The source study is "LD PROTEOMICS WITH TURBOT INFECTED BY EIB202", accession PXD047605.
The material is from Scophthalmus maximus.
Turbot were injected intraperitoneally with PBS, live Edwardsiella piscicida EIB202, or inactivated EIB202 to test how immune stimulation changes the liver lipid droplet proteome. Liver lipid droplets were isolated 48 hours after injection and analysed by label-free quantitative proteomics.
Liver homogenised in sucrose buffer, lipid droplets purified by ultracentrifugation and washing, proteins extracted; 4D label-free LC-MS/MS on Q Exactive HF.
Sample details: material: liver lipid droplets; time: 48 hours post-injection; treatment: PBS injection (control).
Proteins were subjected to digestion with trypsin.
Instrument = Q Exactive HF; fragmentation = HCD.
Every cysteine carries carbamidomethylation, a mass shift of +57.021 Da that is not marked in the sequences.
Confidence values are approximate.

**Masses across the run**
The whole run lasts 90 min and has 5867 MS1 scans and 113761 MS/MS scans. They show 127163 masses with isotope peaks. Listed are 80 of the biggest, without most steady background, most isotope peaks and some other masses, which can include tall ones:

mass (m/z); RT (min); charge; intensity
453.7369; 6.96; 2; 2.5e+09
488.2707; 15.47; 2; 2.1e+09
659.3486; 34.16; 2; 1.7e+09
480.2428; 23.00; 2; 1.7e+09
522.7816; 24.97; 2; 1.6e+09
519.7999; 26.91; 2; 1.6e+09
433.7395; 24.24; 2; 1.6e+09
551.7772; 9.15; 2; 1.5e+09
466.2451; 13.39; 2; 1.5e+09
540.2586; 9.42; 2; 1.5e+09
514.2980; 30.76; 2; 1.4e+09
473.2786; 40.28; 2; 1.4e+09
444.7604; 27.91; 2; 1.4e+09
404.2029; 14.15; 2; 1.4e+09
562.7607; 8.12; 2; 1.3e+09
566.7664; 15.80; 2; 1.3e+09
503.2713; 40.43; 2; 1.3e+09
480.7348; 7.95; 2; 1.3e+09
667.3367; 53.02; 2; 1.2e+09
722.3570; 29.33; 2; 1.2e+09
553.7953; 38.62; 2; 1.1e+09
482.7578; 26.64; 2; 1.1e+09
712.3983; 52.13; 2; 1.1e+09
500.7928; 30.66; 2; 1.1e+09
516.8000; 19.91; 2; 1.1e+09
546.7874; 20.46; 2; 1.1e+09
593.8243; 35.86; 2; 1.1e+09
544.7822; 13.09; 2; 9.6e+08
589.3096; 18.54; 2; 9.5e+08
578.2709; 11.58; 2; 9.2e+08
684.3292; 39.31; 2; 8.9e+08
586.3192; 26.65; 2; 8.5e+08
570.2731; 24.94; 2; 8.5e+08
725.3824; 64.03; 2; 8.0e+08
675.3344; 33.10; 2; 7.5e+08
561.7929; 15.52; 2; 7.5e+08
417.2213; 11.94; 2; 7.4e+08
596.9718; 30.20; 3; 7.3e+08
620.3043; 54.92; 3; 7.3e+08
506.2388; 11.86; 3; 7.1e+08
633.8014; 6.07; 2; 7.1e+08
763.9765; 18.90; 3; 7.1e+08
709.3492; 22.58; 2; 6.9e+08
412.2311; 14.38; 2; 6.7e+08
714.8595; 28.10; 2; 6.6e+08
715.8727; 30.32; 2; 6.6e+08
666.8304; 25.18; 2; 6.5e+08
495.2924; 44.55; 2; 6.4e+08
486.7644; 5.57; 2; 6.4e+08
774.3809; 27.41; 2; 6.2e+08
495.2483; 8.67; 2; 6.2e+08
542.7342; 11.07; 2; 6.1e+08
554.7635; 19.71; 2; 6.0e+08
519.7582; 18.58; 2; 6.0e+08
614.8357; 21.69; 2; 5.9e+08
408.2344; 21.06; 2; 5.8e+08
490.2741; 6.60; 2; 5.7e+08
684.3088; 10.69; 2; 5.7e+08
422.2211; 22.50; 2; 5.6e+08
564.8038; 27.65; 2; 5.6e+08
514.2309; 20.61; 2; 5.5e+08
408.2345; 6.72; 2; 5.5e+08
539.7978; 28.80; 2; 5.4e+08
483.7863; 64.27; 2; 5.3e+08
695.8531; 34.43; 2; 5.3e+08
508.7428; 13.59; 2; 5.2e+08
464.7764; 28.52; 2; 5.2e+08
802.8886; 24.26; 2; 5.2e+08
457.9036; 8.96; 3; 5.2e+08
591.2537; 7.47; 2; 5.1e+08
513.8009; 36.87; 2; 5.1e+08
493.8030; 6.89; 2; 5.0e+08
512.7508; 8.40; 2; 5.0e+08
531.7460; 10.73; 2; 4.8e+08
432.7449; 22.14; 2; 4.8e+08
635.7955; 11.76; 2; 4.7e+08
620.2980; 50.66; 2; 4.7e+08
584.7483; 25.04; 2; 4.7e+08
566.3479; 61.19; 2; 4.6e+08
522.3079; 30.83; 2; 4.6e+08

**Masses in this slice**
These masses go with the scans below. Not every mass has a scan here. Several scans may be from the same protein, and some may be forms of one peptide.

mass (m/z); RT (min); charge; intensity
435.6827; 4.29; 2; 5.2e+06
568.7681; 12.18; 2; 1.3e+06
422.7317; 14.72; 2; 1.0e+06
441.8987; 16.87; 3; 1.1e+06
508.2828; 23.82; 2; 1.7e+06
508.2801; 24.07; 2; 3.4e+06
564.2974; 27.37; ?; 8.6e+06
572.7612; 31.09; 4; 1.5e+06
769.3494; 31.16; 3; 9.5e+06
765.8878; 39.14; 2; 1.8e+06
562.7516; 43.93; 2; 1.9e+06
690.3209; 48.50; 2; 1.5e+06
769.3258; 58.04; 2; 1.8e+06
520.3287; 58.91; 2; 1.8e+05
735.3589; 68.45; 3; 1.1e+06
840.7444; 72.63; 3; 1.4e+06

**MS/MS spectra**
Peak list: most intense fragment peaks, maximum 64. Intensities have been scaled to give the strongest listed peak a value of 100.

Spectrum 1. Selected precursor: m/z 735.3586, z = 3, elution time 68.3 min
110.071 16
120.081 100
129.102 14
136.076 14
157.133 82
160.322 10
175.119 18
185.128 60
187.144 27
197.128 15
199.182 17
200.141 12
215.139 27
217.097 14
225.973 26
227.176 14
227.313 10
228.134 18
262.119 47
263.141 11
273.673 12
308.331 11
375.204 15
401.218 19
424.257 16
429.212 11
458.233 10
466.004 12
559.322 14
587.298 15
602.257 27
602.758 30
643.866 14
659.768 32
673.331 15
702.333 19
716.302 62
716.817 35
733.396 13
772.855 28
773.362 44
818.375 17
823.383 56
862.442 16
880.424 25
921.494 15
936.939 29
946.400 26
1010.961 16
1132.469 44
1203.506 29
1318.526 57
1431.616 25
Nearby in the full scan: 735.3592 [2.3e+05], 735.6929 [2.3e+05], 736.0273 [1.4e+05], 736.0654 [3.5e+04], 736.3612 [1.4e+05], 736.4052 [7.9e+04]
Ranked matches:
#1 ALFNLTLLDAGEEDDHQFR (firm, 99%)
From: Synembryn (RIC8B, A0A2U9BYX0)
Matched peaks:
120.08 Imm-F
157.13 a2+
716.30 y12++
185.13 b2+
1318.53 y11+
823.38 y14++
262.12 FN internal
773.36 y13++ M+1
1132.47 y9+
659.77 y11++
602.76 y10++ M+1
1203.51 y10+
936.94 y16++
772.86 y13++
215.14 LT internal
602.26 y10++
187.14 LT-CO internal
946.40 y7+
1431.62 y12+
702.33 y5+
175.12 y1+
228.13 NL internal
199.18 LL-CO internal
110.07 Imm-H
587.30 y4+
197.13 LT-H2O internal
375.20 LFN internal
559.32 b5+
227.18 LL internal
200.14 NL-CO internal
429.21 b4-NH3+

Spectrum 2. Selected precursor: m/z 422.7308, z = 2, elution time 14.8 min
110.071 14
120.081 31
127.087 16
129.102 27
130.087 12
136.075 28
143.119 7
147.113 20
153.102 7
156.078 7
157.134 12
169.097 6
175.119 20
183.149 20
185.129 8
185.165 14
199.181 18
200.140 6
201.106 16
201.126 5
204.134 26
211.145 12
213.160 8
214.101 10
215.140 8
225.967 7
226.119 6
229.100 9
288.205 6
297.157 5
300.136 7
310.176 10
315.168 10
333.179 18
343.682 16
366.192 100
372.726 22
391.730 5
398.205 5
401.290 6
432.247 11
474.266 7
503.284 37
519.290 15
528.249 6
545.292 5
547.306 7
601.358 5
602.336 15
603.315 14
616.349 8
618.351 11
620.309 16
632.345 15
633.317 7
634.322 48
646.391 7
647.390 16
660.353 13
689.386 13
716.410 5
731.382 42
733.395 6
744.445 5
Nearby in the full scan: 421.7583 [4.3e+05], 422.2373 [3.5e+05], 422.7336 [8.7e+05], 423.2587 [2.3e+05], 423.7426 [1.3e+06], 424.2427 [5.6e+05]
Ranked matches: not identified

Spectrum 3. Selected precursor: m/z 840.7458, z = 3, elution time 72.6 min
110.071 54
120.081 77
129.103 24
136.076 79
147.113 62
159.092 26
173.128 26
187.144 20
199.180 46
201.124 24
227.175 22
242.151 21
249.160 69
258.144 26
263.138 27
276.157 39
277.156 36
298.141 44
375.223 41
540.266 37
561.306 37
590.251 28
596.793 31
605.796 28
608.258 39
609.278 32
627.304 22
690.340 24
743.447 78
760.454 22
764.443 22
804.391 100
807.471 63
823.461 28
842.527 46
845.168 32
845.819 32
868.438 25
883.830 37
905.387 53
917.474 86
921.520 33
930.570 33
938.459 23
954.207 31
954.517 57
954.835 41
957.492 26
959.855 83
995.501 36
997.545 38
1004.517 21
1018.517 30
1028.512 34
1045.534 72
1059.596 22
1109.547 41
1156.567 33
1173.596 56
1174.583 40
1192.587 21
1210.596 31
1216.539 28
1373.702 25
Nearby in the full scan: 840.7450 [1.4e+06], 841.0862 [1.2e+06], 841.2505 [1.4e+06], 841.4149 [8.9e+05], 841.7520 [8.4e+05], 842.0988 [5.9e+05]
Ranked matches:
#1 LYDSEPAELESLQQINEWVEK (firm, 99%)
From: Serpin domain-containing protein (serpinf2b, A0A8D3CF27)
Matched peaks:
804.39 y6+
917.47 y7+
136.08 Imm-Y
1045.53 y8+
249.16 a2+
147.11 y1+
1173.60 y9+
905.39 b8+
298.14 EPA internal
375.22 y3+
608.26 b5+
276.16 y2+
561.31 y4+
540.27 PAELE internal
277.16 b2+
1028.51 y8-NH3+
1156.57 y9-NH3+
1216.54 b11-H2O+
590.25 b5-H2O+
258.14 y2-H2O+
159.09 Imm-W
1373.70 y11+
129.10 y1-H2O+
690.34 y5+
627.30 PAELES internal

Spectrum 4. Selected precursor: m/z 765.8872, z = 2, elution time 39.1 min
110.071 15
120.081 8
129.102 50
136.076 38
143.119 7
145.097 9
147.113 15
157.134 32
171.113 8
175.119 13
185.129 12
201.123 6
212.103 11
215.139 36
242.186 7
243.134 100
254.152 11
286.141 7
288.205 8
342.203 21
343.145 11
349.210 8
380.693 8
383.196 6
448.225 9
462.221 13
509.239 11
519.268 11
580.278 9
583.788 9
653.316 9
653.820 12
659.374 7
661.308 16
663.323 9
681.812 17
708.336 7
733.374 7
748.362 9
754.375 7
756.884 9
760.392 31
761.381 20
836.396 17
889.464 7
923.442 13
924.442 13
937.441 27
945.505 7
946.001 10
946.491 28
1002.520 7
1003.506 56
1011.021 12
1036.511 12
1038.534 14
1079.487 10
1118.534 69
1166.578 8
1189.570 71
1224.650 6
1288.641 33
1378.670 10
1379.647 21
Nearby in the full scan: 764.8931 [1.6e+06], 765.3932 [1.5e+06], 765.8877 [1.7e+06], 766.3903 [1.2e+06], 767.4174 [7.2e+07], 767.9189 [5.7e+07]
Ranked matches:
#1 LEVADGGETEELLR (firm, 99%)
From: Synembryn (RIC8B, A0A2U9BYX0)
Matched peaks:
243.13 b2+
1189.57 y11+
1118.53 y10+
1003.51 y9+
215.14 a2+
1288.64 y12+
946.49 y8+
342.20 b3+
175.12 y1+
756.88 precursor-H2O++
288.21 y2+
171.11 VA internal
889.46 y7+
659.37 y5+
286.14 VAD internal
143.12 VA-CO internal
Apparently also in the isolation window: ALSDHHVYLEGTLLKPNMVTAGQACTTK, 4+, precursor 764.64. Ions: y1+ 147.11, b2+ 185.13, y3+ 349.21, y4+ 509.24, y5+ 580.28, b6+ 661.31, y6+ 708.34, y8+ 836.40, b8+ 923.44, y9+ 937.44, y10+ 1036.51

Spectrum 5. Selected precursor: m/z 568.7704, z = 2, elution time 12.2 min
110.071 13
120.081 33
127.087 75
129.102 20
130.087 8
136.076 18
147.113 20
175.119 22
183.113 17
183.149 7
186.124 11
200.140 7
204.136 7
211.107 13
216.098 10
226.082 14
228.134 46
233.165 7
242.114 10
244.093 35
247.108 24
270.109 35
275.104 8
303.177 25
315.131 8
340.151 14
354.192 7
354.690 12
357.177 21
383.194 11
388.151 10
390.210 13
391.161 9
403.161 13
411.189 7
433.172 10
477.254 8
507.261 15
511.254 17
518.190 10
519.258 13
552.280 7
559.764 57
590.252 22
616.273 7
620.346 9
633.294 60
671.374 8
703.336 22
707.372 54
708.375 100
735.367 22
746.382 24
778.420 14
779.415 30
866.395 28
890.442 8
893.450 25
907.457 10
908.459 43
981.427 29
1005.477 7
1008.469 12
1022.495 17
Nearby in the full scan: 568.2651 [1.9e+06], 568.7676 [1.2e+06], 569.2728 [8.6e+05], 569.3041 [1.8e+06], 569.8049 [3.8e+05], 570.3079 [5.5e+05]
Ranked matches:
#1 QDFINESQR (firm, 99%)
From: Serpin domain-containing protein (serpinf2b, A0A8D3CF27)
Matched peaks:
633.29 y5+
559.76 precursor-H2O++
244.09 b2+
120.08 Imm-F
303.18 y2+
893.45 y7+
746.38 y6+
175.12 y1+
226.08 b2-H2O+
390.21 y3+
519.26 y4+
1008.47 y8+
216.10 a2+
391.16 b3+
616.27 y5-NH3+
Apparently also in the isolation window: LNEAPVSGYGK, 2+, precursor 567.79. Ions: y1+ 147.11, y2+ 204.14, b2+ 228.13, b3+ 357.18, y5+ 511.25, y7+ 707.37, y9+ 907.46

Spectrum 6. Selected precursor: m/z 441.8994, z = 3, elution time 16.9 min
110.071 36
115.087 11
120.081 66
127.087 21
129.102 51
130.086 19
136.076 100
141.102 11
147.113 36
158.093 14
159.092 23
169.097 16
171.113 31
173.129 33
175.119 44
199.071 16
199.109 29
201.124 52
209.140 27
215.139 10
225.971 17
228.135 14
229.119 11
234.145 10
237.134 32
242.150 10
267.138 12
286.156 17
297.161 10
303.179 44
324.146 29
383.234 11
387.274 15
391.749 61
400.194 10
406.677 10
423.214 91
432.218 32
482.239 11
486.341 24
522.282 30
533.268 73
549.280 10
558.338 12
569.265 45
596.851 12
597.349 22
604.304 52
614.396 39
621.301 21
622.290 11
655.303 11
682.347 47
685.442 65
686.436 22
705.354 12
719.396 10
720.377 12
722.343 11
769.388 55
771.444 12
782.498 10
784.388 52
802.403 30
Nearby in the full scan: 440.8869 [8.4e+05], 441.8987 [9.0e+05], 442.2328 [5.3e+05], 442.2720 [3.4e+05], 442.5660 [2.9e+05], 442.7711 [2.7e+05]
Ranked matches:
#1 VWHVPTATEQR (firm, 99%)
From: Putative pre-mRNA-splicing factor PRP46-like (si:ch211-154o6.3, A0A2U9AXG4)
Matched peaks:
423.21 b3+
533.27 y4+
604.30 y5+
784.39 y7-H2O+
303.18 y2+
175.12 y1+
110.07 Imm-H
432.22 y3+
522.28 b4+
802.40 y7+
159.09 Imm-W
286.16 b2+
158.09 y1-NH3+
705.35 y6+
720.38 b6+
267.14 y4++

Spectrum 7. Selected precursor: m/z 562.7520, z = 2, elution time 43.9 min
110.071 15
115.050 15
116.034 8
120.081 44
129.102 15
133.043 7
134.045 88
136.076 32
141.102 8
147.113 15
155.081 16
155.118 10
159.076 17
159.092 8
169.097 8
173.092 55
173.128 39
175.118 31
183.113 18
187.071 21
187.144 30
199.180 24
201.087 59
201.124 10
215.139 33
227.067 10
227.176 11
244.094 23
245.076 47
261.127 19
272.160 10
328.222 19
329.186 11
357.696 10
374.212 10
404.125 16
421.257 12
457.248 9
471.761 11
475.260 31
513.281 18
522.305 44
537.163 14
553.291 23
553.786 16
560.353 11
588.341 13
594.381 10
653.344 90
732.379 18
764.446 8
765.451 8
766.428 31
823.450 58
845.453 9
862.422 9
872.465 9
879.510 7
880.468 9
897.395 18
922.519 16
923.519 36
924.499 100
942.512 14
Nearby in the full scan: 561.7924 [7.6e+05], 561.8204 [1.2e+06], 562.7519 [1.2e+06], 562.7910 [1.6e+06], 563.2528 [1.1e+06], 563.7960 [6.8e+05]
Ranked matches:
#1 TLLM(ox)LCGGED (firm, 99%)
From: Annexin (SMAX5B_019011, A0A2U9C6W4)
Matched peaks:
134.05 y1+
245.08 y2-H2O+
215.14 b2+
475.26 b4+
187.14 a2+
244.09 GGE internal
328.22 b3+
404.13 CGGE internal
537.16 y5+
588.34 b5+
374.21 LLM(ox) internal
862.42 b8+
457.25 b4-H2O+
116.03 y1-H2O+
133.04 Imm-C(cam)
Apparently also in the isolation window: AETGLMTFVR, 2+, precursor 562.79. Ions: y1+ 175.12, b2+ 201.09, y3+ 421.26, y4+ 522.31, y5+ 653.34, y6+ 766.43, y7+ 823.45, y8+ 924.50

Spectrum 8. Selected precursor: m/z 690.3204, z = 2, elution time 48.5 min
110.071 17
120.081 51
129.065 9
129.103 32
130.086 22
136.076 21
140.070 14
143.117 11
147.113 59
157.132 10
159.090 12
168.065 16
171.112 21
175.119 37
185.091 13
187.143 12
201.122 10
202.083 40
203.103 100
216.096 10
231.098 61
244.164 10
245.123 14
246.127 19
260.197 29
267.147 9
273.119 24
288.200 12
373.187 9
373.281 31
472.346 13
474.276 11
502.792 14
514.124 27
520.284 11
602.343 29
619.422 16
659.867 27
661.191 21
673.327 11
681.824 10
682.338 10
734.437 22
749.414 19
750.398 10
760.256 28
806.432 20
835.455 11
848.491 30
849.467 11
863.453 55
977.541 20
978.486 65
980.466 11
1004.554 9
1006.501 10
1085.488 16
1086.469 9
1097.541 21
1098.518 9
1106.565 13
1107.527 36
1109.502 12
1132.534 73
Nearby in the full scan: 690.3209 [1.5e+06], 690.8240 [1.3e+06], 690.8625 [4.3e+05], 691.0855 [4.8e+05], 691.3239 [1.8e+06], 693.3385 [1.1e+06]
Ranked matches:
#1 SGGAEDGGFGAWLR (firm, 99%)
From: Putative pre-mRNA-splicing factor PRP46-like (si:ch211-154o6.3, A0A2U9AXG4)
Matched peaks:
978.49 y9+
863.45 y8+
120.08 Imm-F
202.08 b3+
175.12 y1+
1107.53 y10+
602.34 y5+
273.12 b4+
806.43 y7+
749.41 y6+
245.12 a4+
159.09 Imm-W
288.20 y2+
474.28 y3+

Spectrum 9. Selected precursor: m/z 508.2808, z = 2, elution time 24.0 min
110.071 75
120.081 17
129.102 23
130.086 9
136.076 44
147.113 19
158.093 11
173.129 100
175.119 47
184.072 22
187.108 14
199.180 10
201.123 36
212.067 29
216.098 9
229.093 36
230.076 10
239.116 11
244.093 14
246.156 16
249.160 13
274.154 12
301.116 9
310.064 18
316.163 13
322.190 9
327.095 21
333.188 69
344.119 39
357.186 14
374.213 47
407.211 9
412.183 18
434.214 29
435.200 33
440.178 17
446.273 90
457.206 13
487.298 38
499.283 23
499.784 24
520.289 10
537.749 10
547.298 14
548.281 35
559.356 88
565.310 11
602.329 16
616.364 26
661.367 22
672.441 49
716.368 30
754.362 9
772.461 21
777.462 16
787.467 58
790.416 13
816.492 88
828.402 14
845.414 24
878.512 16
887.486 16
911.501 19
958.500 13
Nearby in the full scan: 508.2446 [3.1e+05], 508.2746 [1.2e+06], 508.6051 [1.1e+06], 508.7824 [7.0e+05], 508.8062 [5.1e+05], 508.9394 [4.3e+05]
Ranked matches:
#1 NNDLLIGTR (firm, 99%)
From: Serpin domain-containing protein (serpinf2b, A0A8D3CF27)
Matched peaks:
446.27 y4+
559.36 y5+
333.19 y3+
787.47 y7+
672.44 y6+
175.12 y1+
344.12 b3+
229.09 b2+
212.07 b2-NH3+
327.10 b3-NH3+
440.18 b4-NH3+
316.16 y3-NH3+
457.21 b4+
158.09 y1-NH3+
Apparently also in the isolation window: QSVHLLENDLQAR, 3+, precursor 508.27. Ions: b2+ 216.10, y2+ 246.16, y3+ 374.21, y4+ 487.30, b5+ 565.31, y5+ 602.33, y6+ 716.37, y7+ 845.41, y8+ 958.50

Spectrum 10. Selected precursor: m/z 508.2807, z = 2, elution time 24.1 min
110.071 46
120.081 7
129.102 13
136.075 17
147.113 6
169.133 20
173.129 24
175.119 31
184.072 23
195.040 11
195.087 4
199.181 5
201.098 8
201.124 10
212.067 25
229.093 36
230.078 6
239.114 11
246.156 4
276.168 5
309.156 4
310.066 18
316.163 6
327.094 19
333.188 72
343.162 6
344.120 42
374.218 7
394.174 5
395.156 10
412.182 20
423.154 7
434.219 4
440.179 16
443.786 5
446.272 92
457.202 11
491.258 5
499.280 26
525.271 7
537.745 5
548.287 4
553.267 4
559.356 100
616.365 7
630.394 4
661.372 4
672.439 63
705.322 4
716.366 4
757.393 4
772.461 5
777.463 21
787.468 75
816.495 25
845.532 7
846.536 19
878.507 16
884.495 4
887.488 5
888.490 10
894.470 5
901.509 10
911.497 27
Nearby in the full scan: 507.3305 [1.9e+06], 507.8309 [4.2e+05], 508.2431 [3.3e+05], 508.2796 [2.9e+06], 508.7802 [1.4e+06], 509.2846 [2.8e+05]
Same precursor as scan 9 and at about the same time. The peaks in common include that scan's b3+, b4+, y1+, y3+, y4+, y5+, y6+ and y7+.
Ranked matches:
#1 NNDLLIGTR (firm, 99%)
From: Serpin domain-containing protein (serpinf2b, A0A8D3CF27)
Matched peaks:
559.36 y5+
446.27 y4+
787.47 y7+
333.19 y3+
672.44 y6+
344.12 b3+
229.09 b2+
175.12 y1+
499.28 precursor-H2O++
212.07 b2-NH3+
327.09 b3-NH3+
440.18 b4-NH3+
457.20 b4+
901.51 y8+
201.10 a2+
316.16 y3-NH3+
343.16 NDL internal
230.08 ND internal
276.17 y2+
553.27 b5-NH3+

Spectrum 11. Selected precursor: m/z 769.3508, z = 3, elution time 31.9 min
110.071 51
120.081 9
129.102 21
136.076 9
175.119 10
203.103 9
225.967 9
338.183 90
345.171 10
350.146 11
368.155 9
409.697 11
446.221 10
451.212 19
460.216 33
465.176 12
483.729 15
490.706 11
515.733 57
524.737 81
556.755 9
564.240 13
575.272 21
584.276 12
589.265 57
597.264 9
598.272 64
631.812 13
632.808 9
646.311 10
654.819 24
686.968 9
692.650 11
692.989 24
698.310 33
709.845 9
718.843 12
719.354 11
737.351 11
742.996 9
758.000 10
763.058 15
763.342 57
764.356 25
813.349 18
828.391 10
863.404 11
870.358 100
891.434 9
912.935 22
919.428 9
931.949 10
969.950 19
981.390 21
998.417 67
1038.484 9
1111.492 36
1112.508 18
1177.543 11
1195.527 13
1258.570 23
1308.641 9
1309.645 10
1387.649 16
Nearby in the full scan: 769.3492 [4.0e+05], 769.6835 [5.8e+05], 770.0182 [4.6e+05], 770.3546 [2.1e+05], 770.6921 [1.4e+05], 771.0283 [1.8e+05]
Ranked matches:
#1 ETHDVSLHEFIQGDTSGDYR (firm, 99%)
From: Annexin (SMAX5B_019011, A0A2U9C6W4)
Matched peaks:
870.36 y8+
338.18 y2+
524.74 b9++
998.42 y9+
598.27 b10++
515.73 b9-H2O++
763.34 precursor-H2O+++
589.27 b10-H2O++
110.07 Imm-H
1111.49 y10+
460.22 b8++
698.31 y6+
764.36 b7-H2O+
654.82 b11++
692.99 y18+++ M+1
1258.57 y11+
981.39 y9-NH3+
451.21 b8-H2O++
969.95 y17++
813.35 y7+
564.24 b5-H2O+
1195.53 b10+
465.18 b4-H2O+
718.84 b12++
1177.54 b10-H2O+
350.15 b3-H2O+
490.71 y9-H2O++
692.65 y18+++
1309.65 b11+ M+1
175.12 y1+
1038.48 y18++
368.16 b3+
203.10 a2+
136.08 Imm-Y
919.43 b8+
891.43 a8+
120.08 Imm-F
597.26 y5+
709.85 b12-H2O++
1308.64 b11+

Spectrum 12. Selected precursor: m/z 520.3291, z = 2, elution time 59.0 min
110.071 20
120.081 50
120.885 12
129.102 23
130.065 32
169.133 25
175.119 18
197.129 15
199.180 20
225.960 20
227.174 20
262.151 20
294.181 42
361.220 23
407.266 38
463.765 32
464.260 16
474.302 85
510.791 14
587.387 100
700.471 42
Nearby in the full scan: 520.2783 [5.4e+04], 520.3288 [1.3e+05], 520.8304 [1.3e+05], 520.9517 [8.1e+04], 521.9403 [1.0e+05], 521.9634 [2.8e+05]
Ranked matches:
#1 EPLLLLVSR (firm, 99%)
From: Small ribosomal subunit protein eS17 (F2P81_006664, A0A6A4SZX7)
Matched peaks:
587.39 y5+
474.30 y4+
700.47 y6+
361.22 y3+
199.18 LL-CO internal
227.17 LL internal
262.15 y2+
175.12 y1+

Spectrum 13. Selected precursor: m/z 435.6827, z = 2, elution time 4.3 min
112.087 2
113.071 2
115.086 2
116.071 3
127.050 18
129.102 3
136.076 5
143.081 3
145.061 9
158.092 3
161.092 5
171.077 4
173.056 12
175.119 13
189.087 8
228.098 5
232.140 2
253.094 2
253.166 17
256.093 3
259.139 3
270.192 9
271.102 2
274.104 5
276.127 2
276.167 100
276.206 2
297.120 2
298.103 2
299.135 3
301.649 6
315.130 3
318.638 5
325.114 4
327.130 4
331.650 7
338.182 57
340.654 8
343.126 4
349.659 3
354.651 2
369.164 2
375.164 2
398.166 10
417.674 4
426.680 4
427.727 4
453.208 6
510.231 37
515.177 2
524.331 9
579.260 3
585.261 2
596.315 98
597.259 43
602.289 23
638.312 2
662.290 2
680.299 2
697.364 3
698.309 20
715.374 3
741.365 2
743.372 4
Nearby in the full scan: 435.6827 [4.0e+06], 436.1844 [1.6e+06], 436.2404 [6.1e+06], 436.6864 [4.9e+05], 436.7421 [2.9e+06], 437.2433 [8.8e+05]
Compared with scan 11, the neutral mass is about 1435.68 Da lighter. The peaks in common include that scan's y1+, y2+, y5+ and y6+.
Ranked matches:
#1 GDTSGDYR (firm, 99%)
From: Annexin (SMAX5B_019011, A0A2U9C6W4)
Matched peaks:
338.18 y2+
597.26 y5+
510.23 y4+
698.31 y6+
175.12 y1+
173.06 b2+
398.17 y7-H2O++
145.06 a2+
340.65 y6-H2O++
453.21 y3+
136.08 Imm-Y
274.10 b3+
343.13 b4-H2O+
426.68 precursor-H2O++
158.09 y1-NH3+
256.09 b3-H2O+
349.66 y6++
299.14 y5++
112.09 Imm-R-NH3
515.18 b6-H2O+
680.30 y6-H2O+

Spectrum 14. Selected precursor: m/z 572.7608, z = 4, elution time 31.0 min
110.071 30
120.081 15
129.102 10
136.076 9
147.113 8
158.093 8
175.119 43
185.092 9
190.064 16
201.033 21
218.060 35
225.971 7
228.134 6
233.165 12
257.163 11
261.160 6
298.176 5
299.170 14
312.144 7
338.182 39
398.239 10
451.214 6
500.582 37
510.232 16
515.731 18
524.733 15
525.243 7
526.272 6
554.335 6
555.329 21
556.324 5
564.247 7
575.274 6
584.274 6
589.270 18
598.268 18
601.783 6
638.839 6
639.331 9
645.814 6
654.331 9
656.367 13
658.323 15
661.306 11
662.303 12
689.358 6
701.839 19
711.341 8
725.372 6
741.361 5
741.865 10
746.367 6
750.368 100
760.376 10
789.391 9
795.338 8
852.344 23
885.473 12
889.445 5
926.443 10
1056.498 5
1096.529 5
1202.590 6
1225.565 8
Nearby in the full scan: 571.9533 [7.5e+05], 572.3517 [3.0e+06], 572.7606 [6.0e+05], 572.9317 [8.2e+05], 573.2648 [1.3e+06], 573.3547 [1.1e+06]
Ranked matches:
#1 ETHDVSLHEFIQGDT(-h2o)SGDYR (speculative, 10%)
#2 ET(-h2o)HDVSLHEFIQGDTSGDYR (speculative, 5%)
#3 ETHDVSLHEFIQGDTS(-h2o)GDYR (speculative, 5%)
#4 ETHDVSLHEFIQGD(-h2o)TSGDYR (speculative, 5%)
#5 another sequence or form (fair, 75%)
Localization is not certain.
From: Annexin (SMAX5B_019011, A0A2U9C6W4), if the peptide is right
Matched peaks, assuming the first:
175.12 y1+
338.18 y2+
110.07 Imm-H
852.34 y8+
598.27 b10++
515.73 b9-H2O++
589.27 b10-H2O++
510.23 y4+
120.08 Imm-F
524.73 b9++
299.17 IQG internal
136.08 Imm-Y
795.34 y7+
158.09 y1-NH3+
564.25 b5-H2O+
451.21 b8-H2O++
645.81 b11-H2O++

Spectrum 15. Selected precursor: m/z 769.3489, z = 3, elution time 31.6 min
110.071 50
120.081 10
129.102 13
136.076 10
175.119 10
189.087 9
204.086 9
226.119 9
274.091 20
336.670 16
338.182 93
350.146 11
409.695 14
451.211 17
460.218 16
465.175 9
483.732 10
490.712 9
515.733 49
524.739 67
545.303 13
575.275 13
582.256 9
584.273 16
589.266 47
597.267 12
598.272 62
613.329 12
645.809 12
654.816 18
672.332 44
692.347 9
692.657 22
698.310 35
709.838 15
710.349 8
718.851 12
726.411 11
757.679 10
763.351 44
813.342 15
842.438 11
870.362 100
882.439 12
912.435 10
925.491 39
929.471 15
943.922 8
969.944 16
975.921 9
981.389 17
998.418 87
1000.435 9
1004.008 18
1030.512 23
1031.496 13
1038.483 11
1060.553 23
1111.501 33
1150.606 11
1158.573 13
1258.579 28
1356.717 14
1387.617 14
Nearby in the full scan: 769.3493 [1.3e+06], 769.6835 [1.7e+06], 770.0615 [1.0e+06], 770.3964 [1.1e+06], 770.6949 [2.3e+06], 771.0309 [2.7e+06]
The same precursor as scan 11 and at about the same time. Shared peaks include scan 11's y7+, y8+, y9+, y10+, y11+, y17++, y18++ and y18+++.
Ranked matches:
#1 ETHDVSLHEFIQGDTSGDYR (firm, 99%)
From: Annexin (SMAX5B_019011, A0A2U9C6W4)
Matched peaks:
870.36 y8+
338.18 y2+
998.42 y9+
524.74 b9++
598.27 b10++
110.07 Imm-H
515.73 b9-H2O++
589.27 b10-H2O++
763.35 precursor-H2O+++
698.31 y6+
1111.50 y10+
1258.58 y11+
692.66 y18+++
654.82 b11++
451.21 b8-H2O++
981.39 y9-NH3+
969.94 y17++
460.22 b8++
813.34 y7+
709.84 b12-H2O++
1387.62 y12+
718.85 b12++
597.27 y5+
645.81 b11-H2O++
350.15 b3-H2O+
1038.48 y18++
175.12 y1+
120.08 Imm-F
912.44 y16++
136.08 Imm-Y
582.26 b5+
465.18 b4-H2O+
975.92 b18-H2O++
490.71 y9-H2O++
Apparently also in the isolation window: TSLSRPPWPQQTSAVPAEEAR, 3+, precursor 770.06. Ions: b2+ 189.09, b5+ 545.30, y5+ 575.28, y6+ 672.33, y8+ 842.44, b8+ 925.49, y9+ 929.47, y10+ 1030.51, b10+ 1150.61, y11+ 1158.57

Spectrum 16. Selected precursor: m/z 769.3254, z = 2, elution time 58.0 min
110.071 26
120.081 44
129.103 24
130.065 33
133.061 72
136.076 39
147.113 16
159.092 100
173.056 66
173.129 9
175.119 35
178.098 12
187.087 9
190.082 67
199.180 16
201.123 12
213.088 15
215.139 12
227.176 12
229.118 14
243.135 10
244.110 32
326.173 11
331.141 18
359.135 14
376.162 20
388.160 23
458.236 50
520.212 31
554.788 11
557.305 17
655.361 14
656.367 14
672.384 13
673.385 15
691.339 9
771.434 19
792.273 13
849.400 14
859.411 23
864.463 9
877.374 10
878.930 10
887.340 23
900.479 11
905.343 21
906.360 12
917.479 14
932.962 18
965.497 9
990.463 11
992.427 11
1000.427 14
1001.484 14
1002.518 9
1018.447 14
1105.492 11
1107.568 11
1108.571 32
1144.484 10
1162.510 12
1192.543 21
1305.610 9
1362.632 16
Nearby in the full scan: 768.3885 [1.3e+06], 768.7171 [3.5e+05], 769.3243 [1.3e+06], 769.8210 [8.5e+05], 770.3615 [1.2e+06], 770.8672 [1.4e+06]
Ranked matches: unassigned

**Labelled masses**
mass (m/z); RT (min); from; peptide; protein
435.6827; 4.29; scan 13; GDTSGDYR; Annexin (A0A2U9C6W4)
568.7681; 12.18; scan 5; QDFINESQR; serpinf2b
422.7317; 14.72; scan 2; unassigned; -
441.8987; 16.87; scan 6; VWHVPTATEQR; si:ch211-154o6.3
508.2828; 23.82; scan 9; NNDLLIGTR; serpinf2b
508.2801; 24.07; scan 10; NNDLLIGTR; serpinf2b
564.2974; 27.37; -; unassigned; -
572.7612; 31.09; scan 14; ETHDVSLHEFIQGDT(-h2o)SGDYR (only a guess); Annexin (A0A2U9C6W4), if the peptide is right
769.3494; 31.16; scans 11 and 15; ETHDVSLHEFIQGDTSGDYR; Annexin (A0A2U9C6W4)
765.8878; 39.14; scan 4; LEVADGGETEELLR; RIC8B
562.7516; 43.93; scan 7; TLLM(ox)LCGGED; Annexin (A0A2U9C6W4)
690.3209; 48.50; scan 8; SGGAEDGGFGAWLR; si:ch211-154o6.3
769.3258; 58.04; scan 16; unassigned; -
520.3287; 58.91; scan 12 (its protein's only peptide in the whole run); EPLLLLVSR; Small ribosomal subunit protein eS17 (A0A6A4SZX7) (rests on one peptide)
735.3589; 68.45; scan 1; ALFNLTLLDAGEEDDHQFR; RIC8B
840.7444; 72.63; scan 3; LYDSEPAELESLQQINEWVEK; serpinf2b

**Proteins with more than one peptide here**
- Scans 1 and 4: 2 peptides of Synembryn (RIC8B, A0A2U9BYX0). These scans cover residues 10-23 and 243-261 of its 540 residues.
- Scans 3, 5, 9 and 10: 3 peptides of Serpin domain-containing protein (serpinf2b, A0A8D3CF27). These scans cover residues 178-186 and 197-226 of its 487 residues.
- Scans 6 and 8: 2 peptides of Putative pre-mRNA-splicing factor PRP46-like (si:ch211-154o6.3, A0A2U9AXG4). These scans cover residues 197-207 and 537-550 of its 554 residues.
- Scans 7, 11, 13 and 15: 3 peptides of Annexin (SMAX5B_019011, A0A2U9C6W4). These scans cover residues 630-649 and 651-660 of its 660 residues. Scan 14 may belong here too.